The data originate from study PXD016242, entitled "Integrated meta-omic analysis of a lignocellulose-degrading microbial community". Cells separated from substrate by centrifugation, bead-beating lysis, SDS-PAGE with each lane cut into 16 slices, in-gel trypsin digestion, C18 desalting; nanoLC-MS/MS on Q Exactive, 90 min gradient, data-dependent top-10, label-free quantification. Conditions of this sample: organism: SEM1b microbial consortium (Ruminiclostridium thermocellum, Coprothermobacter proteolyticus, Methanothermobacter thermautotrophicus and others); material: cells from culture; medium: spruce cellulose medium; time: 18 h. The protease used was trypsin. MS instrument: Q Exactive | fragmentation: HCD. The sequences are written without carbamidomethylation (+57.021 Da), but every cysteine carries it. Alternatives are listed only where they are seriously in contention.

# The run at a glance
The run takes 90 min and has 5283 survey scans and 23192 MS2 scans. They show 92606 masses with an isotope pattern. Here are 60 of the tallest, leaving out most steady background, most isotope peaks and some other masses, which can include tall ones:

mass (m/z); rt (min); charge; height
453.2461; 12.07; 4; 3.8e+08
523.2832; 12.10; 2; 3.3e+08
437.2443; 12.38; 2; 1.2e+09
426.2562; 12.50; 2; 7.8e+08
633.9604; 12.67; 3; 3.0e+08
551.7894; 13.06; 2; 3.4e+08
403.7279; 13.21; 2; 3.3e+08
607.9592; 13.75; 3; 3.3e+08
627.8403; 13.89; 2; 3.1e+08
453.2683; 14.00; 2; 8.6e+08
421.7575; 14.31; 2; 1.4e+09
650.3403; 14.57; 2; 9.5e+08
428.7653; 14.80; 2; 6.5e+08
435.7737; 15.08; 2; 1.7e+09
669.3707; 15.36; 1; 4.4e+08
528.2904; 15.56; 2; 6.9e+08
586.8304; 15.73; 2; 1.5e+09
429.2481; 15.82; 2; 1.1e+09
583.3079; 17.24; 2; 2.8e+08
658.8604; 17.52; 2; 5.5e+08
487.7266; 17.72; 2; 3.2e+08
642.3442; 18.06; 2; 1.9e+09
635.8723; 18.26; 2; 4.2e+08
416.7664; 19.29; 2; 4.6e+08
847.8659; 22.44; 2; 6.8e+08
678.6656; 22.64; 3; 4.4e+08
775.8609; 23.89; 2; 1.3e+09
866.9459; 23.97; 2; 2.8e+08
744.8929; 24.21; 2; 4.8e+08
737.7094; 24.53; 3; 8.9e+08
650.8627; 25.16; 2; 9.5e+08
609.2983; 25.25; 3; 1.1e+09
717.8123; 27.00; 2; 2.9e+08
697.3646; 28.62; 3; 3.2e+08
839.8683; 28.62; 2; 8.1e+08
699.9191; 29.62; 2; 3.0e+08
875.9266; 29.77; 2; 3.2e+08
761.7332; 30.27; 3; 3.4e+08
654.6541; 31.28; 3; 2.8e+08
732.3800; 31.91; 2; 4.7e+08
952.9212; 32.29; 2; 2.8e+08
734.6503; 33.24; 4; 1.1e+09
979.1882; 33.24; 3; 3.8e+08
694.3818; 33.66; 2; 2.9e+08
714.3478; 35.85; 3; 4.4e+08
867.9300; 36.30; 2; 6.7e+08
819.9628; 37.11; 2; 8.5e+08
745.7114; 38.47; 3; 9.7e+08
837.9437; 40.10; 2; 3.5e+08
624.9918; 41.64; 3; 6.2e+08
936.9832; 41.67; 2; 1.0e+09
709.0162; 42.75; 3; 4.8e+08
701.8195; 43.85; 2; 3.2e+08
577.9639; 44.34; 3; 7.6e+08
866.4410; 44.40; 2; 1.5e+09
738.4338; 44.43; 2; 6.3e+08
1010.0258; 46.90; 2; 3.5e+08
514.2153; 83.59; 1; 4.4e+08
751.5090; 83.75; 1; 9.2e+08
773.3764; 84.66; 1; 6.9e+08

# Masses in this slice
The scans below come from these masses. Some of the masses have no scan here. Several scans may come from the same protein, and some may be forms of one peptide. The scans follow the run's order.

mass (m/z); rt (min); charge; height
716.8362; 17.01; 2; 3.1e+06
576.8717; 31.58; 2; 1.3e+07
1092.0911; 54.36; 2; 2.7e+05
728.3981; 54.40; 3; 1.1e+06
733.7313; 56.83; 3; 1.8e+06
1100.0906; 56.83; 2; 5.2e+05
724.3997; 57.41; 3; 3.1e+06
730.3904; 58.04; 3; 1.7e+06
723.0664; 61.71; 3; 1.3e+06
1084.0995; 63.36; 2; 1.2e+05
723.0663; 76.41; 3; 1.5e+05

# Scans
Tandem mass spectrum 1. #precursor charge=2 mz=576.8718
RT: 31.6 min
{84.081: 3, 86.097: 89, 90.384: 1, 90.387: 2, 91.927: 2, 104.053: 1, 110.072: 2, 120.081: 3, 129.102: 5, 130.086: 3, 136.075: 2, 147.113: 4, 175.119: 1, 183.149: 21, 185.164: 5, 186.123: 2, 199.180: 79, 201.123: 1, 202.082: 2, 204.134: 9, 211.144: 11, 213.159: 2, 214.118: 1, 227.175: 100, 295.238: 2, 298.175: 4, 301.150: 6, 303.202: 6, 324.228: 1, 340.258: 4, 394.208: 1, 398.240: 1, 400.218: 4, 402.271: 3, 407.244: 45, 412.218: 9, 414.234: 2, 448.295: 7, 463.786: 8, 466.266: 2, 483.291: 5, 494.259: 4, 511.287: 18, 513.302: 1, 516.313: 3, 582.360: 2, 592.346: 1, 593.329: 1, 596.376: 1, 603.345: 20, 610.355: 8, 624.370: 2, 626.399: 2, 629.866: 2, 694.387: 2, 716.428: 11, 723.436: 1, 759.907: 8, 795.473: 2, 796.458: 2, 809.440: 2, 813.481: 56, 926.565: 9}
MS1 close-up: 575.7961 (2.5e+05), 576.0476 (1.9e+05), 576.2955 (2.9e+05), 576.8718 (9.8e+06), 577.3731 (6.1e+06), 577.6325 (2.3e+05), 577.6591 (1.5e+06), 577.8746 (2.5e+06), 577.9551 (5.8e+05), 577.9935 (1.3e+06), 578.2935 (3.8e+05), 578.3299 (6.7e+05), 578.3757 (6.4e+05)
Ion assignments:
* 147.113 = y1
* 204.134 = y2
* 303.202 = y3
* 402.271 = y4
* 516.313 = y5
* 603.345 = y6
* 716.428 = y7
* 813.481 = y8
* 407.244 = y8++
* 926.565 = y9
* 463.786 = y9++
* 227.175 = b2
* 340.258 = b3
* 129.102 = y1-H2O
* 130.086 = y1-NH3
* 186.123 = y2-H2O
* 795.473 = y8-H2O
* 796.458 = y8-NH3
* 398.240 = y8-H2O++
* 199.180 = a2
* 183.149 = int LP-CO
* 201.123 = int IS
* 202.082 = int SN
* 211.144 = int LP
* 214.118 = int NV
* 298.175 = int PIS
* 301.150 = int SNV
* 324.228 = int LLP
* 400.218 = int SNVV
* 412.218 = int PISN
* 414.234 = int ISNV
* 511.287 = int PISNV
* 610.355 = int PISNVV
* 84.081 = immonium K-NH3
* 86.097 = immonium L/I
Best match: LLLPISNVVGK
Confidence: firm
From: Phosphoglycerate kinase (pgk, L7VTZ3, Thermoclostridium stercorarium)

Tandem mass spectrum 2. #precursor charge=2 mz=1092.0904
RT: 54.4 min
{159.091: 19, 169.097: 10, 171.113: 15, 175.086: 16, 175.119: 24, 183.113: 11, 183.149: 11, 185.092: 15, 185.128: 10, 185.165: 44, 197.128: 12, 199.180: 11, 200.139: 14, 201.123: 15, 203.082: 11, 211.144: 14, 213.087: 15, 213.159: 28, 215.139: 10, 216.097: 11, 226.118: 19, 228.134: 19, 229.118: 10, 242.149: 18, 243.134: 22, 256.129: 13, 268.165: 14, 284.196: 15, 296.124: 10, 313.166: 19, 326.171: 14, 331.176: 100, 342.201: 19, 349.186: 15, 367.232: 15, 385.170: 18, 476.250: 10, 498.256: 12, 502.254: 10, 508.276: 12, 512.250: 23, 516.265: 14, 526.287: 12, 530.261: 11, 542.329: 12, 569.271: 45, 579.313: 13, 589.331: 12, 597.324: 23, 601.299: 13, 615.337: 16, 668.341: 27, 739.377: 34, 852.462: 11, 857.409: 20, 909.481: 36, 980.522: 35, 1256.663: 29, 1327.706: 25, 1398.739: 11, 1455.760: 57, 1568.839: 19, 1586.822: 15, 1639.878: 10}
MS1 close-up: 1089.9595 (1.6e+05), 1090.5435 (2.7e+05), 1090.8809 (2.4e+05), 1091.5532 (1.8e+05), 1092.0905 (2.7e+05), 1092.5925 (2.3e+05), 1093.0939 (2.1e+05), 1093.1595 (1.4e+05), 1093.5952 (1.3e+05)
Ion assignments:
* 349.186 = y2
* 512.250 = y3
* 569.271 = y4
* 668.341 = y5
* 739.377 = y6
* 852.462 = y7
* 909.481 = y8
* 980.522 = y9
* 1256.663 = y11
* 1327.706 = y12
* 1398.739 = y13
* 1455.760 = y14
* 1568.839 = y15
* 1639.878 = y16
* 213.159 = b2
* 342.201 = b3
* 615.337 = b6
* 331.176 = y2-H2O
* 526.287 = b5-H2O
* 597.324 = b6-H2O
* 185.165 = a2
* 171.113 = int LG
* 185.128 = int AL
* 215.139 = int IE-CO
* 228.134 = int AVG
* 242.149 = int ALG
* 243.134 = int IE
* 284.196 = int LAV
* 159.091 = immonium W
Best match: VIETTALGAAYLAGLAVGYW[Oxidation]K
Confidence: fair
From: Glycerol kinase (glpK, F4LVR2, Tepidanaerobacter acetatoxydans), if the peptide is right

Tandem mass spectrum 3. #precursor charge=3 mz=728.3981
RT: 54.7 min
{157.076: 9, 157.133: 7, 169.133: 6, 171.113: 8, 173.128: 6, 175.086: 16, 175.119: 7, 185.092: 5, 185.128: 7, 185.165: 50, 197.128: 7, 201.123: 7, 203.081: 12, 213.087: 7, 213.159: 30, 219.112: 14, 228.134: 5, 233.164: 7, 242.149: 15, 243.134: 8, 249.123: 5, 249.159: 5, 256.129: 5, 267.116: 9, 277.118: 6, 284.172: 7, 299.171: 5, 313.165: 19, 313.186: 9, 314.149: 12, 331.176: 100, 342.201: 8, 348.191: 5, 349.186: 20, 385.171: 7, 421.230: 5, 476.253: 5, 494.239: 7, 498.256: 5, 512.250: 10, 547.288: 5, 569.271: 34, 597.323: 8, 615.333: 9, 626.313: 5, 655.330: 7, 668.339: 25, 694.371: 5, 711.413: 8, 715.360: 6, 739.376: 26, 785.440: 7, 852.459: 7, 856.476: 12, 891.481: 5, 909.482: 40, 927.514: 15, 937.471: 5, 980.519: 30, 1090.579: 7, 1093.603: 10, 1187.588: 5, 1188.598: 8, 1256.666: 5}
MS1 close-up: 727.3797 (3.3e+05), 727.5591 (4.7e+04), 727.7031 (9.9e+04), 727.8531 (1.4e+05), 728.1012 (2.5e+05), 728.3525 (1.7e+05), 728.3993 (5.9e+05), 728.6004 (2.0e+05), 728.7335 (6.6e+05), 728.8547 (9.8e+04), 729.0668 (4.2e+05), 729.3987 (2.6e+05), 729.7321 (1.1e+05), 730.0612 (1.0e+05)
Ion assignments:
* 349.186 = y2
* 512.250 = y3
* 569.271 = y4
* 668.339 = y5
* 739.376 = y6
* 852.459 = y7
* 909.482 = y8
* 980.519 = y9
* 1093.603 = y10
* 1256.666 = y11
* 213.159 = b2
* 342.201 = b3
* 615.333 = b6
* 785.440 = b8
* 856.476 = b9
* 927.514 = b10
* 1090.579 = b11
* 331.176 = y2-H2O
* 494.239 = y3-H2O
* 597.323 = b6-H2O
* 185.165 = a2
* 157.133 = int AL-CO
* 171.113 = int LG
* 185.128 = int AL
* 228.134 = int AVG
* 242.149 = int ALG
* 243.134 = int IE
* 313.186 = int ALGA
* 348.191 = int AYL
Best match: VIETTALGAAYLAGLAVGYW[Oxidation]K
Confidence: fair
From: Glycerol kinase (glpK, F4LVR2, Tepidanaerobacter acetatoxydans), if the peptide is right

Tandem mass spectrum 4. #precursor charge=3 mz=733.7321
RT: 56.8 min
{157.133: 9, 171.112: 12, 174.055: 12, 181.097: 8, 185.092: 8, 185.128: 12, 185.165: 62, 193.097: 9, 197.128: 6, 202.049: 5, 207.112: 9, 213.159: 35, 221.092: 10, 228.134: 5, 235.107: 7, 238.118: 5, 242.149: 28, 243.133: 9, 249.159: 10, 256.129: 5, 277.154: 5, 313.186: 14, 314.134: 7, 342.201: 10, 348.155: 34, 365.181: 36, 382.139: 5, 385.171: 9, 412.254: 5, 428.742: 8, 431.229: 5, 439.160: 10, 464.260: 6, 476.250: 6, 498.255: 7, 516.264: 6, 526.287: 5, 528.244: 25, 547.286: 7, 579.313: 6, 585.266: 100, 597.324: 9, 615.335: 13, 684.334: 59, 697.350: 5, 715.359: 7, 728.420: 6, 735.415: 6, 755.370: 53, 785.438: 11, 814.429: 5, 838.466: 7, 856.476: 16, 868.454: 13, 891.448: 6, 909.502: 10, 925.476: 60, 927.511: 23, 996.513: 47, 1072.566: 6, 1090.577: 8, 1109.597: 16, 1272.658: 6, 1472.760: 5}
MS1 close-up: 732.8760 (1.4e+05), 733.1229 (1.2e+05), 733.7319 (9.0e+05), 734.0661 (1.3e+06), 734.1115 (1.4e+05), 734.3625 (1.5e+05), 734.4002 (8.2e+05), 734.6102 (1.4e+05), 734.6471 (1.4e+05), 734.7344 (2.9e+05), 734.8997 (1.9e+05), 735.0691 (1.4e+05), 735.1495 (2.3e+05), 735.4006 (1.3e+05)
Ion assignments:
* 365.181 = y2
* 528.244 = y3
* 585.266 = y4
* 684.334 = y5
* 755.370 = y6
* 868.454 = y7
* 925.476 = y8
* 996.513 = y9
* 1109.597 = y10
* 1272.658 = y11
* 213.159 = b2
* 342.201 = b3
* 615.335 = b6
* 728.420 = b7
* 785.438 = b8
* 856.476 = b9
* 927.511 = b10
* 1090.577 = b11
* 348.155 = y2-NH3
* 526.287 = b5-H2O
* 597.324 = b6-H2O
* 838.466 = b9-H2O
* 909.502 = b10-H2O
* 1072.566 = b11-H2O
* 185.165 = a2
* 157.133 = int AL-CO
* 171.112 = int LG
* 185.128 = int AL
* 193.097 = int GY-CO
* 207.112 = int AY-CO
* 221.092 = int GY
* 228.134 = int AVG
* 235.107 = int AY
* 242.149 = int ALG
* 243.133 = int IE
* 249.159 = int YL-CO
* 277.154 = int YL
* 313.186 = int ALGA
* 382.139 = int YW[Dioxidation]
* 439.160 = int GYW[Dioxidation]
Best match: VIETTALGAAYLAGLAVGYW[Dioxidation]K
Confidence: good
From: Glycerol kinase (glpK, F4LVR2, Tepidanaerobacter acetatoxydans)

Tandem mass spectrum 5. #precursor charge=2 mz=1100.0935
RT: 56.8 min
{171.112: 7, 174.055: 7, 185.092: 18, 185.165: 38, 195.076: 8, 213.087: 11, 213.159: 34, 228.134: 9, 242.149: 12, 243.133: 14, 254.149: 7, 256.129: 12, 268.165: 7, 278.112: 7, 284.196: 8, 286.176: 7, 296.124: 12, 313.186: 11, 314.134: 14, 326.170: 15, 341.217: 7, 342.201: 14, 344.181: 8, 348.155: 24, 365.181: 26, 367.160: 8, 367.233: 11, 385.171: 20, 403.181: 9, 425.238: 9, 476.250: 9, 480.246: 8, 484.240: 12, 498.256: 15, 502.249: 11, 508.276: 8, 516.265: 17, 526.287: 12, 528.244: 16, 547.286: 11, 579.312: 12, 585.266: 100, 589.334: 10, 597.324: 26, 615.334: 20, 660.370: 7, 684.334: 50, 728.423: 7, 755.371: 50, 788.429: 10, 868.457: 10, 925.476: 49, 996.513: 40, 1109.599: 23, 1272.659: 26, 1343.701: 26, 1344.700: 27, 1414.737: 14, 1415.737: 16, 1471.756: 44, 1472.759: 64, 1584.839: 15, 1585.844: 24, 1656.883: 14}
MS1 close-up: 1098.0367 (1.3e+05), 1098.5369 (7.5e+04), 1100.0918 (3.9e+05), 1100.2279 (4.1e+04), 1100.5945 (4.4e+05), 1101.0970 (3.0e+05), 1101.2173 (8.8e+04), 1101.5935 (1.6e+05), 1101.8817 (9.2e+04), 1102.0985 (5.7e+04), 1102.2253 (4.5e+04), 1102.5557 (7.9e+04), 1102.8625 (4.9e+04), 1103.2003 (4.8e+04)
Same neutral mass as scan 4, at another charge and at about the same time. Shared peaks include scan 4's y4, y5, y6, y7, y8, y9, y10 and y11.
Ion assignments:
* 365.181 = y2
* 528.244 = y3
* 585.266 = y4
* 684.334 = y5
* 755.371 = y6
* 868.457 = y7
* 925.476 = y8
* 996.513 = y9
* 1109.599 = y10
* 1272.659 = y11
* 1343.701 = y12
* 1414.737 = y13
* 1471.756 = y14
* 1584.839 = y15
* 213.159 = b2
* 342.201 = b3
* 615.334 = b6
* 728.423 = b7
* 348.155 = y2-NH3
* 425.238 = b4-H2O
* 526.287 = b5-H2O
* 597.324 = b6-H2O
* 185.165 = a2
* 171.112 = int LG
* 228.134 = int AVG
* 242.149 = int ALG
* 243.133 = int IE
* 268.165 = int TAL-H2O
* 284.196 = int LAV
* 286.176 = int TAL
* 313.186 = int ALGA
* 326.170 = int IET-H2O
* 341.217 = int GLAV
* 344.181 = int IET
* 403.181 = int ETTA
* 1344.700 = y12 iso1
* 1415.737 = y13 iso1
* 1472.759 = y14 iso1
* 1585.844 = y15 iso1
Best match: VIETTALGAAYLAGLAVGYW[Dioxidation]K
Confidence: good
From: Glycerol kinase (glpK, F4LVR2, Tepidanaerobacter acetatoxydans)

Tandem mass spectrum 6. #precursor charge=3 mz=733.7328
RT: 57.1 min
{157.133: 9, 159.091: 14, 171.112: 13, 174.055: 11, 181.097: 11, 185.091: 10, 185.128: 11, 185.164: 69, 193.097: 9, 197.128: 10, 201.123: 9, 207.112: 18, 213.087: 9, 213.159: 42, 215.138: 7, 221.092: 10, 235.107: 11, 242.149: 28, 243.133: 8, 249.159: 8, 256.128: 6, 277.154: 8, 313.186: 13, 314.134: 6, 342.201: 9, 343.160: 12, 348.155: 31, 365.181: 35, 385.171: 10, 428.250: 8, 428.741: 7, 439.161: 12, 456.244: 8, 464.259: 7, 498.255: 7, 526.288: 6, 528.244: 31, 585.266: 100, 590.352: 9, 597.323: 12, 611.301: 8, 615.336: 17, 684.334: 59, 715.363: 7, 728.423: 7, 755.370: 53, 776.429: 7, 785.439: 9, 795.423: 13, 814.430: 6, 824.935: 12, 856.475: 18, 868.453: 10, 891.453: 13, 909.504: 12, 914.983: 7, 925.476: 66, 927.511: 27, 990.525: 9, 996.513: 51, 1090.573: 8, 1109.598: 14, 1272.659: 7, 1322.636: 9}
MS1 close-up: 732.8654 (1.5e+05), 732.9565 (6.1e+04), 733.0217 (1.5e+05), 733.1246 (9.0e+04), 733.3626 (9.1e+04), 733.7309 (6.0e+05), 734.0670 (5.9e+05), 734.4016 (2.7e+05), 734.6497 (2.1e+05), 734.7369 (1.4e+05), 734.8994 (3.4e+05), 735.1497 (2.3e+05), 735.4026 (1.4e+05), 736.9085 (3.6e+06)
The same precursor as scan 4 and at about the same time. Shared peaks include scan 4's y4, y5, y6, y7, y8, y9, y10 and y11.
Ion assignments:
* 365.181 = y2
* 528.244 = y3
* 585.266 = y4
* 684.334 = y5
* 755.370 = y6
* 868.453 = y7
* 925.476 = y8
* 996.513 = y9
* 1109.598 = y10
* 1272.659 = y11
* 213.159 = b2
* 342.201 = b3
* 615.336 = b6
* 728.423 = b7
* 785.439 = b8
* 856.475 = b9
* 927.511 = b10
* 1090.573 = b11
* 348.155 = y2-NH3
* 526.288 = b5-H2O
* 597.323 = b6-H2O
* 909.504 = b10-H2O
* 185.164 = a2
* 157.133 = int AL-CO
* 171.112 = int LG
* 185.128 = int AL
* 193.097 = int GY-CO
* 207.112 = int AY-CO
* 215.138 = int IE-CO
* 221.092 = int GY
* 235.107 = int AY
* 242.149 = int ALG
* 243.133 = int IE
* 249.159 = int YL-CO
* 277.154 = int YL
* 313.186 = int ALGA
* 439.161 = int GYW[Dioxidation]
* 159.091 = immonium W
Best match: VIETTALGAAYLAGLAVGYW[Dioxidation]K
Confidence: good
From: Glycerol kinase (glpK, F4LVR2, Tepidanaerobacter acetatoxydans)

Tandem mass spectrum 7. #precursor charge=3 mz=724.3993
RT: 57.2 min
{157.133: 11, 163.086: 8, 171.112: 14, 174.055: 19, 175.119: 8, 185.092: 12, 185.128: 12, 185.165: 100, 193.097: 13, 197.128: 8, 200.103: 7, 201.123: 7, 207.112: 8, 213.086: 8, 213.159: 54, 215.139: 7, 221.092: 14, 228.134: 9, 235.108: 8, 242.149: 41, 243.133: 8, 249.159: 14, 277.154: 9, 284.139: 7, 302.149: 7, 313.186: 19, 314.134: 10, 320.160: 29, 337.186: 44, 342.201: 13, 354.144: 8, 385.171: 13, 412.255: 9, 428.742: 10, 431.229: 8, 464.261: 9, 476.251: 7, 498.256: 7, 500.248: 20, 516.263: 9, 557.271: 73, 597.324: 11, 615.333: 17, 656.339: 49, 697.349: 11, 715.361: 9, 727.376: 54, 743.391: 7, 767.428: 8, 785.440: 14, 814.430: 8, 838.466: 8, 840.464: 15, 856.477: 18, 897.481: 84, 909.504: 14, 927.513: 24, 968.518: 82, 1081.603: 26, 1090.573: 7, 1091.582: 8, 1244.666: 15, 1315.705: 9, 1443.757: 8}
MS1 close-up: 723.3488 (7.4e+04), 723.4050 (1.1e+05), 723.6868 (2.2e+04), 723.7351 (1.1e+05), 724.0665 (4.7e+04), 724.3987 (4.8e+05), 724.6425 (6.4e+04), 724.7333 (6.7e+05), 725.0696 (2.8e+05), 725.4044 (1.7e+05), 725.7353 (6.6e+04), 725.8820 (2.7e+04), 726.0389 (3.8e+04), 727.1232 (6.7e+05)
Against scan 5, the neutral mass is about 28.00 Da lighter. Shared peaks include scan 5's b2, b3 and b6. Moved by the same mass: that scan's y2 to 337.186, y3 to 500.248, y4 to 557.271, y5 to 656.339, y6 to 727.376.
Ion assignments:
* 337.186 = y2
* 500.248 = y3
* 557.271 = y4
* 656.339 = y5
* 727.376 = y6
* 840.464 = y7
* 897.481 = y8
* 968.518 = y9
* 1081.603 = y10
* 1244.666 = y11
* 1315.705 = y12
* 1443.757 = y14
* 213.159 = b2
* 342.201 = b3
* 615.333 = b6
* 785.440 = b8
* 856.477 = b9
* 927.513 = b10
* 1090.573 = b11
* 320.160 = y2-NH3
* 476.251 = y9-NH3++
* 597.324 = b6-H2O
* 767.428 = b8-H2O
* 838.466 = b9-H2O
* 909.504 = b10-H2O
* 185.165 = a2
* 157.133 = int AL-CO
* 171.112 = int LG
* 185.128 = int AL
* 193.097 = int GY-CO
* 200.103 = int GAA
* 207.112 = int AY-CO
* 215.139 = int IE-CO
* 221.092 = int GY
* 228.134 = int AVG
* 235.108 = int AY
* 242.149 = int ALG
* 243.133 = int IE
* 249.159 = int YL-CO
* 277.154 = int YL
* 313.186 = int ALGA
* 354.144 = int YW[Trp->Kynurenin]
* 1091.582 = b11 iso1
Best match: VIETTALGAAYLAGLAVGYW[Trp->Kynurenin]K
Confidence: good
From: Glycerol kinase (glpK, F4LVR2, Tepidanaerobacter acetatoxydans)

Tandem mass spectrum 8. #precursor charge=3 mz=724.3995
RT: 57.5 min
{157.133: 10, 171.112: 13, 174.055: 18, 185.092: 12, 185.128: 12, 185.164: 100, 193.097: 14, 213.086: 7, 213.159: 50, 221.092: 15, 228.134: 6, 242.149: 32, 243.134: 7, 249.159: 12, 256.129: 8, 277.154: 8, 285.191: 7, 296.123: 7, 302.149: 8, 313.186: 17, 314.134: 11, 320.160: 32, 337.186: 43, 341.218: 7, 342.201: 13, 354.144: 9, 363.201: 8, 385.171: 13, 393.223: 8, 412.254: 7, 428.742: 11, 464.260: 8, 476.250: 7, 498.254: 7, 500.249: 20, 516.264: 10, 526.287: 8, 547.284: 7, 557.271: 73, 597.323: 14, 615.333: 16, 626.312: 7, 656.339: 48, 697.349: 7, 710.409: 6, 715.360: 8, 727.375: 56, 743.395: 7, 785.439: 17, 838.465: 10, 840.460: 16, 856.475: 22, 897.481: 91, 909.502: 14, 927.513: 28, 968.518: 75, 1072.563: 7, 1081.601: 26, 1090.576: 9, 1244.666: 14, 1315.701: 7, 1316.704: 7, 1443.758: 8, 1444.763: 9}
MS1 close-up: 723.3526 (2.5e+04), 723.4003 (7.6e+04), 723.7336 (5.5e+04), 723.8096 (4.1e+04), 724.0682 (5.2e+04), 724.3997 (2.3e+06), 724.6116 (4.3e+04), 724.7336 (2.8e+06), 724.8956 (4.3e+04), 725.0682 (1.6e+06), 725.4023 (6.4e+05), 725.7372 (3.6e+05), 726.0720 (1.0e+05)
The same precursor as scan 7 and at about the same time. Recurring here: scan 7's y6, y7, y8, y9, y10, y11, y12 and y14.
Ion assignments:
* 337.186 = y2
* 500.249 = y3
* 557.271 = y4
* 656.339 = y5
* 727.375 = y6
* 840.460 = y7
* 897.481 = y8
* 968.518 = y9
* 1081.601 = y10
* 1244.666 = y11
* 1315.701 = y12
* 1443.758 = y14
* 213.159 = b2
* 342.201 = b3
* 615.333 = b6
* 785.439 = b8
* 856.475 = b9
* 927.513 = b10
* 1090.576 = b11
* 320.160 = y2-NH3
* 476.250 = y9-NH3++
* 526.287 = b5-H2O
* 597.323 = b6-H2O
* 710.409 = b7-H2O
* 838.465 = b9-H2O
* 909.502 = b10-H2O
* 1072.563 = b11-H2O
* 185.164 = a2
* 157.133 = int AL-CO
* 171.112 = int LG
* 185.128 = int AL
* 193.097 = int GY-CO
* 221.092 = int GY
* 228.134 = int AVG
* 242.149 = int ALG
* 243.134 = int IE
* 249.159 = int YL-CO
* 277.154 = int YL
* 313.186 = int ALGA
* 341.218 = int GLAV
* 354.144 = int YW[Trp->Kynurenin]
* 1316.704 = y12 iso1
* 1444.763 = y14 iso1
Best match: VIETTALGAAYLAGLAVGYW[Trp->Kynurenin]K
Confidence: good
From: Glycerol kinase (glpK, F4LVR2, Tepidanaerobacter acetatoxydans)

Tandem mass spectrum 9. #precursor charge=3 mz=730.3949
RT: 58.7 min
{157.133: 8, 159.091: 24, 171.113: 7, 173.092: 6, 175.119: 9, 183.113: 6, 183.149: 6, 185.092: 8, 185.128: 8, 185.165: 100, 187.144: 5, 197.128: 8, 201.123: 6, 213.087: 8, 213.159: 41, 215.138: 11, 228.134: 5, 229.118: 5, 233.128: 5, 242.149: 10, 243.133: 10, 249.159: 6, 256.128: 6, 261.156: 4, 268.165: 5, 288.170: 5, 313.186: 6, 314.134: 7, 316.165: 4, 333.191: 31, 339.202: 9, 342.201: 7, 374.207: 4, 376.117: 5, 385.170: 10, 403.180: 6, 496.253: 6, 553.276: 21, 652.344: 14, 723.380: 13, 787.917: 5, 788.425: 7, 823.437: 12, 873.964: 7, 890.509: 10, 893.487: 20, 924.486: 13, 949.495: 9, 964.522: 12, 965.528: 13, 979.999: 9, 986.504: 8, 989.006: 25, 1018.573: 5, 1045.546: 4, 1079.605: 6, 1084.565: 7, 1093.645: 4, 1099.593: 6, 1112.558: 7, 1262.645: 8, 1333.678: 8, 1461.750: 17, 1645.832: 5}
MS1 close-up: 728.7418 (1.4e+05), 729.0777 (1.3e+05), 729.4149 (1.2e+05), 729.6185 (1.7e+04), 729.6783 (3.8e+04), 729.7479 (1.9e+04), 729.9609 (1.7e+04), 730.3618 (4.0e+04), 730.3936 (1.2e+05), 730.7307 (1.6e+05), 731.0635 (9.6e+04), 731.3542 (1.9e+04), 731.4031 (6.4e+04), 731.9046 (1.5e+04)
Ion assignments: none
Best match: unknown

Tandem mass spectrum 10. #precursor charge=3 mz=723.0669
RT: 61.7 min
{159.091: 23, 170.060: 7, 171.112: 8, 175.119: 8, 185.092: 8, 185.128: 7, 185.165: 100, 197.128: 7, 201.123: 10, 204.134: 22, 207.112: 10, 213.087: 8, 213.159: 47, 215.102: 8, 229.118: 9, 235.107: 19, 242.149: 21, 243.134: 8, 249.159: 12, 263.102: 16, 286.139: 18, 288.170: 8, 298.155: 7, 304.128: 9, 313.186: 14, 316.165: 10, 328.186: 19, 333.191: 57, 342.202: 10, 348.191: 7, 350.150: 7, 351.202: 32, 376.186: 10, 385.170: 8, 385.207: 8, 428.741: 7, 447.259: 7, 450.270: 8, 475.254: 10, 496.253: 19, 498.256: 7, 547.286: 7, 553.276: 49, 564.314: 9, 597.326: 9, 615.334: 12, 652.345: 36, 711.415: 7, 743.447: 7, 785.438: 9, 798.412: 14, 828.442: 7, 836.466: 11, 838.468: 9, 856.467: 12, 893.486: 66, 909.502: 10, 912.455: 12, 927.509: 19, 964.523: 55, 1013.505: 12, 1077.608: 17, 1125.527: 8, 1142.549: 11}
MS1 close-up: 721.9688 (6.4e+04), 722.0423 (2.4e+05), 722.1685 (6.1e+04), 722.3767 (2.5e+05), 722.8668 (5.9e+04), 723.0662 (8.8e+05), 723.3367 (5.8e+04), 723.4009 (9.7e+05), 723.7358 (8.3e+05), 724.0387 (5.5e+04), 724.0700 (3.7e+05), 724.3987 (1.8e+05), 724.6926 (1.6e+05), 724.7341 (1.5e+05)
Compared with scan 7, this peptide measures about 4.00 Da lighter. The peaks in common include that scan's b2, b3, b6, b8 and b10. Shifted by that mass: scan 7's y2 to 333.191, y3 to 496.253, y4 to 553.276, y5 to 652.345, y7 to 836.466.
Ion assignments:
* 333.191 = y2
* 496.253 = y3
* 553.276 = y4
* 652.345 = y5
* 836.466 = y7
* 893.486 = y8
* 964.523 = y9
* 1077.608 = y10
* 213.159 = b2
* 342.202 = b3
* 615.334 = b6
* 785.438 = b8
* 927.509 = b10
* 316.165 = y2-NH3
* 597.326 = b6-H2O
* 838.468 = b9-H2O
* 909.502 = b10-H2O
* 185.165 = a2
* 171.112 = int LG
* 185.128 = int AL
* 207.112 = int AY-CO
* 235.107 = int AY
* 242.149 = int ALG
* 243.134 = int IE
* 313.186 = int ALGA
* 348.191 = int AYL
* 350.150 = int YW
* 159.091 = immonium W
Best match: VIETTALGAAYLAGLAVGYWK
Confidence: firm
From: Glycerol kinase (glpK, F4LVR2, Tepidanaerobacter acetatoxydans)

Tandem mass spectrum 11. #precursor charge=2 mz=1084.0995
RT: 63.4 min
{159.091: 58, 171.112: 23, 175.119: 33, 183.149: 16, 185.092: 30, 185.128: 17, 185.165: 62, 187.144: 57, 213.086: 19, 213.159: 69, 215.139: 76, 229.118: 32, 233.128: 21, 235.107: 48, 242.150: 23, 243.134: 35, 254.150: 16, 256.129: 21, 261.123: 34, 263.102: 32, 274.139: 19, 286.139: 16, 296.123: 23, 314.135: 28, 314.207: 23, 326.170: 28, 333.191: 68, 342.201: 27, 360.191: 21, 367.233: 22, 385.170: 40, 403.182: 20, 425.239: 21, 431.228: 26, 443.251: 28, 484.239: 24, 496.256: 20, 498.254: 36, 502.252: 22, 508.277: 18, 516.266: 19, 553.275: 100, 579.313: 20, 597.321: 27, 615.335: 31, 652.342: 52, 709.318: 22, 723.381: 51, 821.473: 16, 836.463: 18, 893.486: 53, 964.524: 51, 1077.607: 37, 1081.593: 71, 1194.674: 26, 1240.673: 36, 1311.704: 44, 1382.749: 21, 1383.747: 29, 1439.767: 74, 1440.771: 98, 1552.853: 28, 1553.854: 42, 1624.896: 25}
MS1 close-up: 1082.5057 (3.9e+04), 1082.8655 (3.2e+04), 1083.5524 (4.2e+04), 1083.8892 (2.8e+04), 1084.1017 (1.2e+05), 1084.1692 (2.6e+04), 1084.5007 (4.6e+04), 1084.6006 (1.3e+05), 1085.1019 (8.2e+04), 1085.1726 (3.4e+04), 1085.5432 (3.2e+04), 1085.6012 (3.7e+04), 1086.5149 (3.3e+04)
Same neutral mass as scan 10, in a different charge state, but 2 min later. Shared peaks include scan 10's y2, y3, y4, y5, y7, y8, y9 and y10.
Ion assignments:
* 333.191 = y2
* 496.256 = y3
* 553.275 = y4
* 652.342 = y5
* 723.381 = y6
* 836.463 = y7
* 893.486 = y8
* 964.524 = y9
* 1077.607 = y10
* 1240.673 = y11
* 1311.704 = y12
* 1382.749 = y13
* 1439.767 = y14
* 1552.853 = y15
* 213.159 = b2
* 342.201 = b3
* 443.251 = b4
* 615.335 = b6
* 425.239 = b4-H2O
* 597.321 = b6-H2O
* 185.165 = a2
* 314.207 = a3
* 171.112 = int LG
* 185.128 = int AL
* 215.139 = int IE-CO
* 235.107 = int AY
* 242.150 = int ALG
* 243.134 = int IE
* 256.129 = int TTA-H2O
* 274.139 = int TTA
* 403.182 = int ETTA
* 159.091 = immonium W
* 1383.747 = y13 iso1
* 1440.771 = y14 iso1
* 1553.854 = y15 iso1
Best match: VIETTALGAAYLAGLAVGYWK
Confidence: good
From: Glycerol kinase (glpK, F4LVR2, Tepidanaerobacter acetatoxydans)

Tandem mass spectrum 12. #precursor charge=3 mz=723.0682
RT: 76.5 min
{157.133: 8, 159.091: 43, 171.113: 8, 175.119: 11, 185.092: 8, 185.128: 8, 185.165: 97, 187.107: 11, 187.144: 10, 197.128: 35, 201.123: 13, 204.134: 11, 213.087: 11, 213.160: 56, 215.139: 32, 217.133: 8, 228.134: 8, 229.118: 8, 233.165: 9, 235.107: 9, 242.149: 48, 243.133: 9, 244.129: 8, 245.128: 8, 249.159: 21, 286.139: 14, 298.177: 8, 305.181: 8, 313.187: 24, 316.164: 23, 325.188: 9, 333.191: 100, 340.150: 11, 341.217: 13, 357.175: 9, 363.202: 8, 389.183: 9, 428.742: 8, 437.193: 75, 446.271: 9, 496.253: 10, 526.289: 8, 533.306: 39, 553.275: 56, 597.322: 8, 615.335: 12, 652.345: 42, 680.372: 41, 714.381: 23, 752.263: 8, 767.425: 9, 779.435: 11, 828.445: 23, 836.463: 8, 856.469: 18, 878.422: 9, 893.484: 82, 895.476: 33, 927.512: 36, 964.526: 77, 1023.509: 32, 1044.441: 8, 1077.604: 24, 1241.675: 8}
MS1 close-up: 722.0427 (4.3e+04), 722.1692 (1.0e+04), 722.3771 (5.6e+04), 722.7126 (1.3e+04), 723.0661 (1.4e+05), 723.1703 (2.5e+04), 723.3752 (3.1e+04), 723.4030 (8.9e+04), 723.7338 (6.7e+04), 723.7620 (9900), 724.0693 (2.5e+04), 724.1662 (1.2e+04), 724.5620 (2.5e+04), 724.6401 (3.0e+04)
The same neutral mass as scan 11, in a different charge state, but 13 min later. Shared peaks include scan 11's y2, y3, y4, y5, y7, y8, y9 and y10.
Ion assignments:
* 333.191 = y2
* 496.253 = y3
* 553.275 = y4
* 652.345 = y5
* 836.463 = y7
* 893.484 = y8
* 964.526 = y9
* 1077.604 = y10
* 213.160 = b2
* 615.335 = b6
* 856.469 = b9
* 927.512 = b10
* 316.164 = y2-NH3
* 526.289 = b5-H2O
* 597.322 = b6-H2O
* 767.425 = b8-H2O
* 185.165 = a2
* 157.133 = int AL-CO
* 171.113 = int LG
* 185.128 = int AL
* 215.139 = int IE-CO
* 228.134 = int AVG
* 235.107 = int AY
* 242.149 = int ALG
* 243.133 = int IE
* 313.187 = int ALGA
* 341.217 = int GLAV
* 159.091 = immonium W
Best match: VIETTALGAAYLAGLAVGYWK
Confidence: firm
From: Glycerol kinase (glpK, F4LVR2, Tepidanaerobacter acetatoxydans)

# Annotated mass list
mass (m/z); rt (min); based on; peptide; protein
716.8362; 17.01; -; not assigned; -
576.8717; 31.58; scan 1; LLLPISNVVGK; pgk
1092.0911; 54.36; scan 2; VIETTALGAAYLAGLAVGYW[Oxidation]K (uncertain); glpK, if the peptide is right
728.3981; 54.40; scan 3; VIETTALGAAYLAGLAVGYW[Oxidation]K (uncertain); glpK, if the peptide is right
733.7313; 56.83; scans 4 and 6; VIETTALGAAYLAGLAVGYW[Dioxidation]K; glpK
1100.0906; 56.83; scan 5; VIETTALGAAYLAGLAVGYW[Dioxidation]K; glpK
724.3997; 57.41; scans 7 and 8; VIETTALGAAYLAGLAVGYW[Trp->Kynurenin]K; glpK
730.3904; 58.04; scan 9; not assigned; -
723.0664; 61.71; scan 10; VIETTALGAAYLAGLAVGYWK; glpK
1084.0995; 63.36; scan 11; VIETTALGAAYLAGLAVGYWK; glpK
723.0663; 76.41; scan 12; VIETTALGAAYLAGLAVGYWK; glpK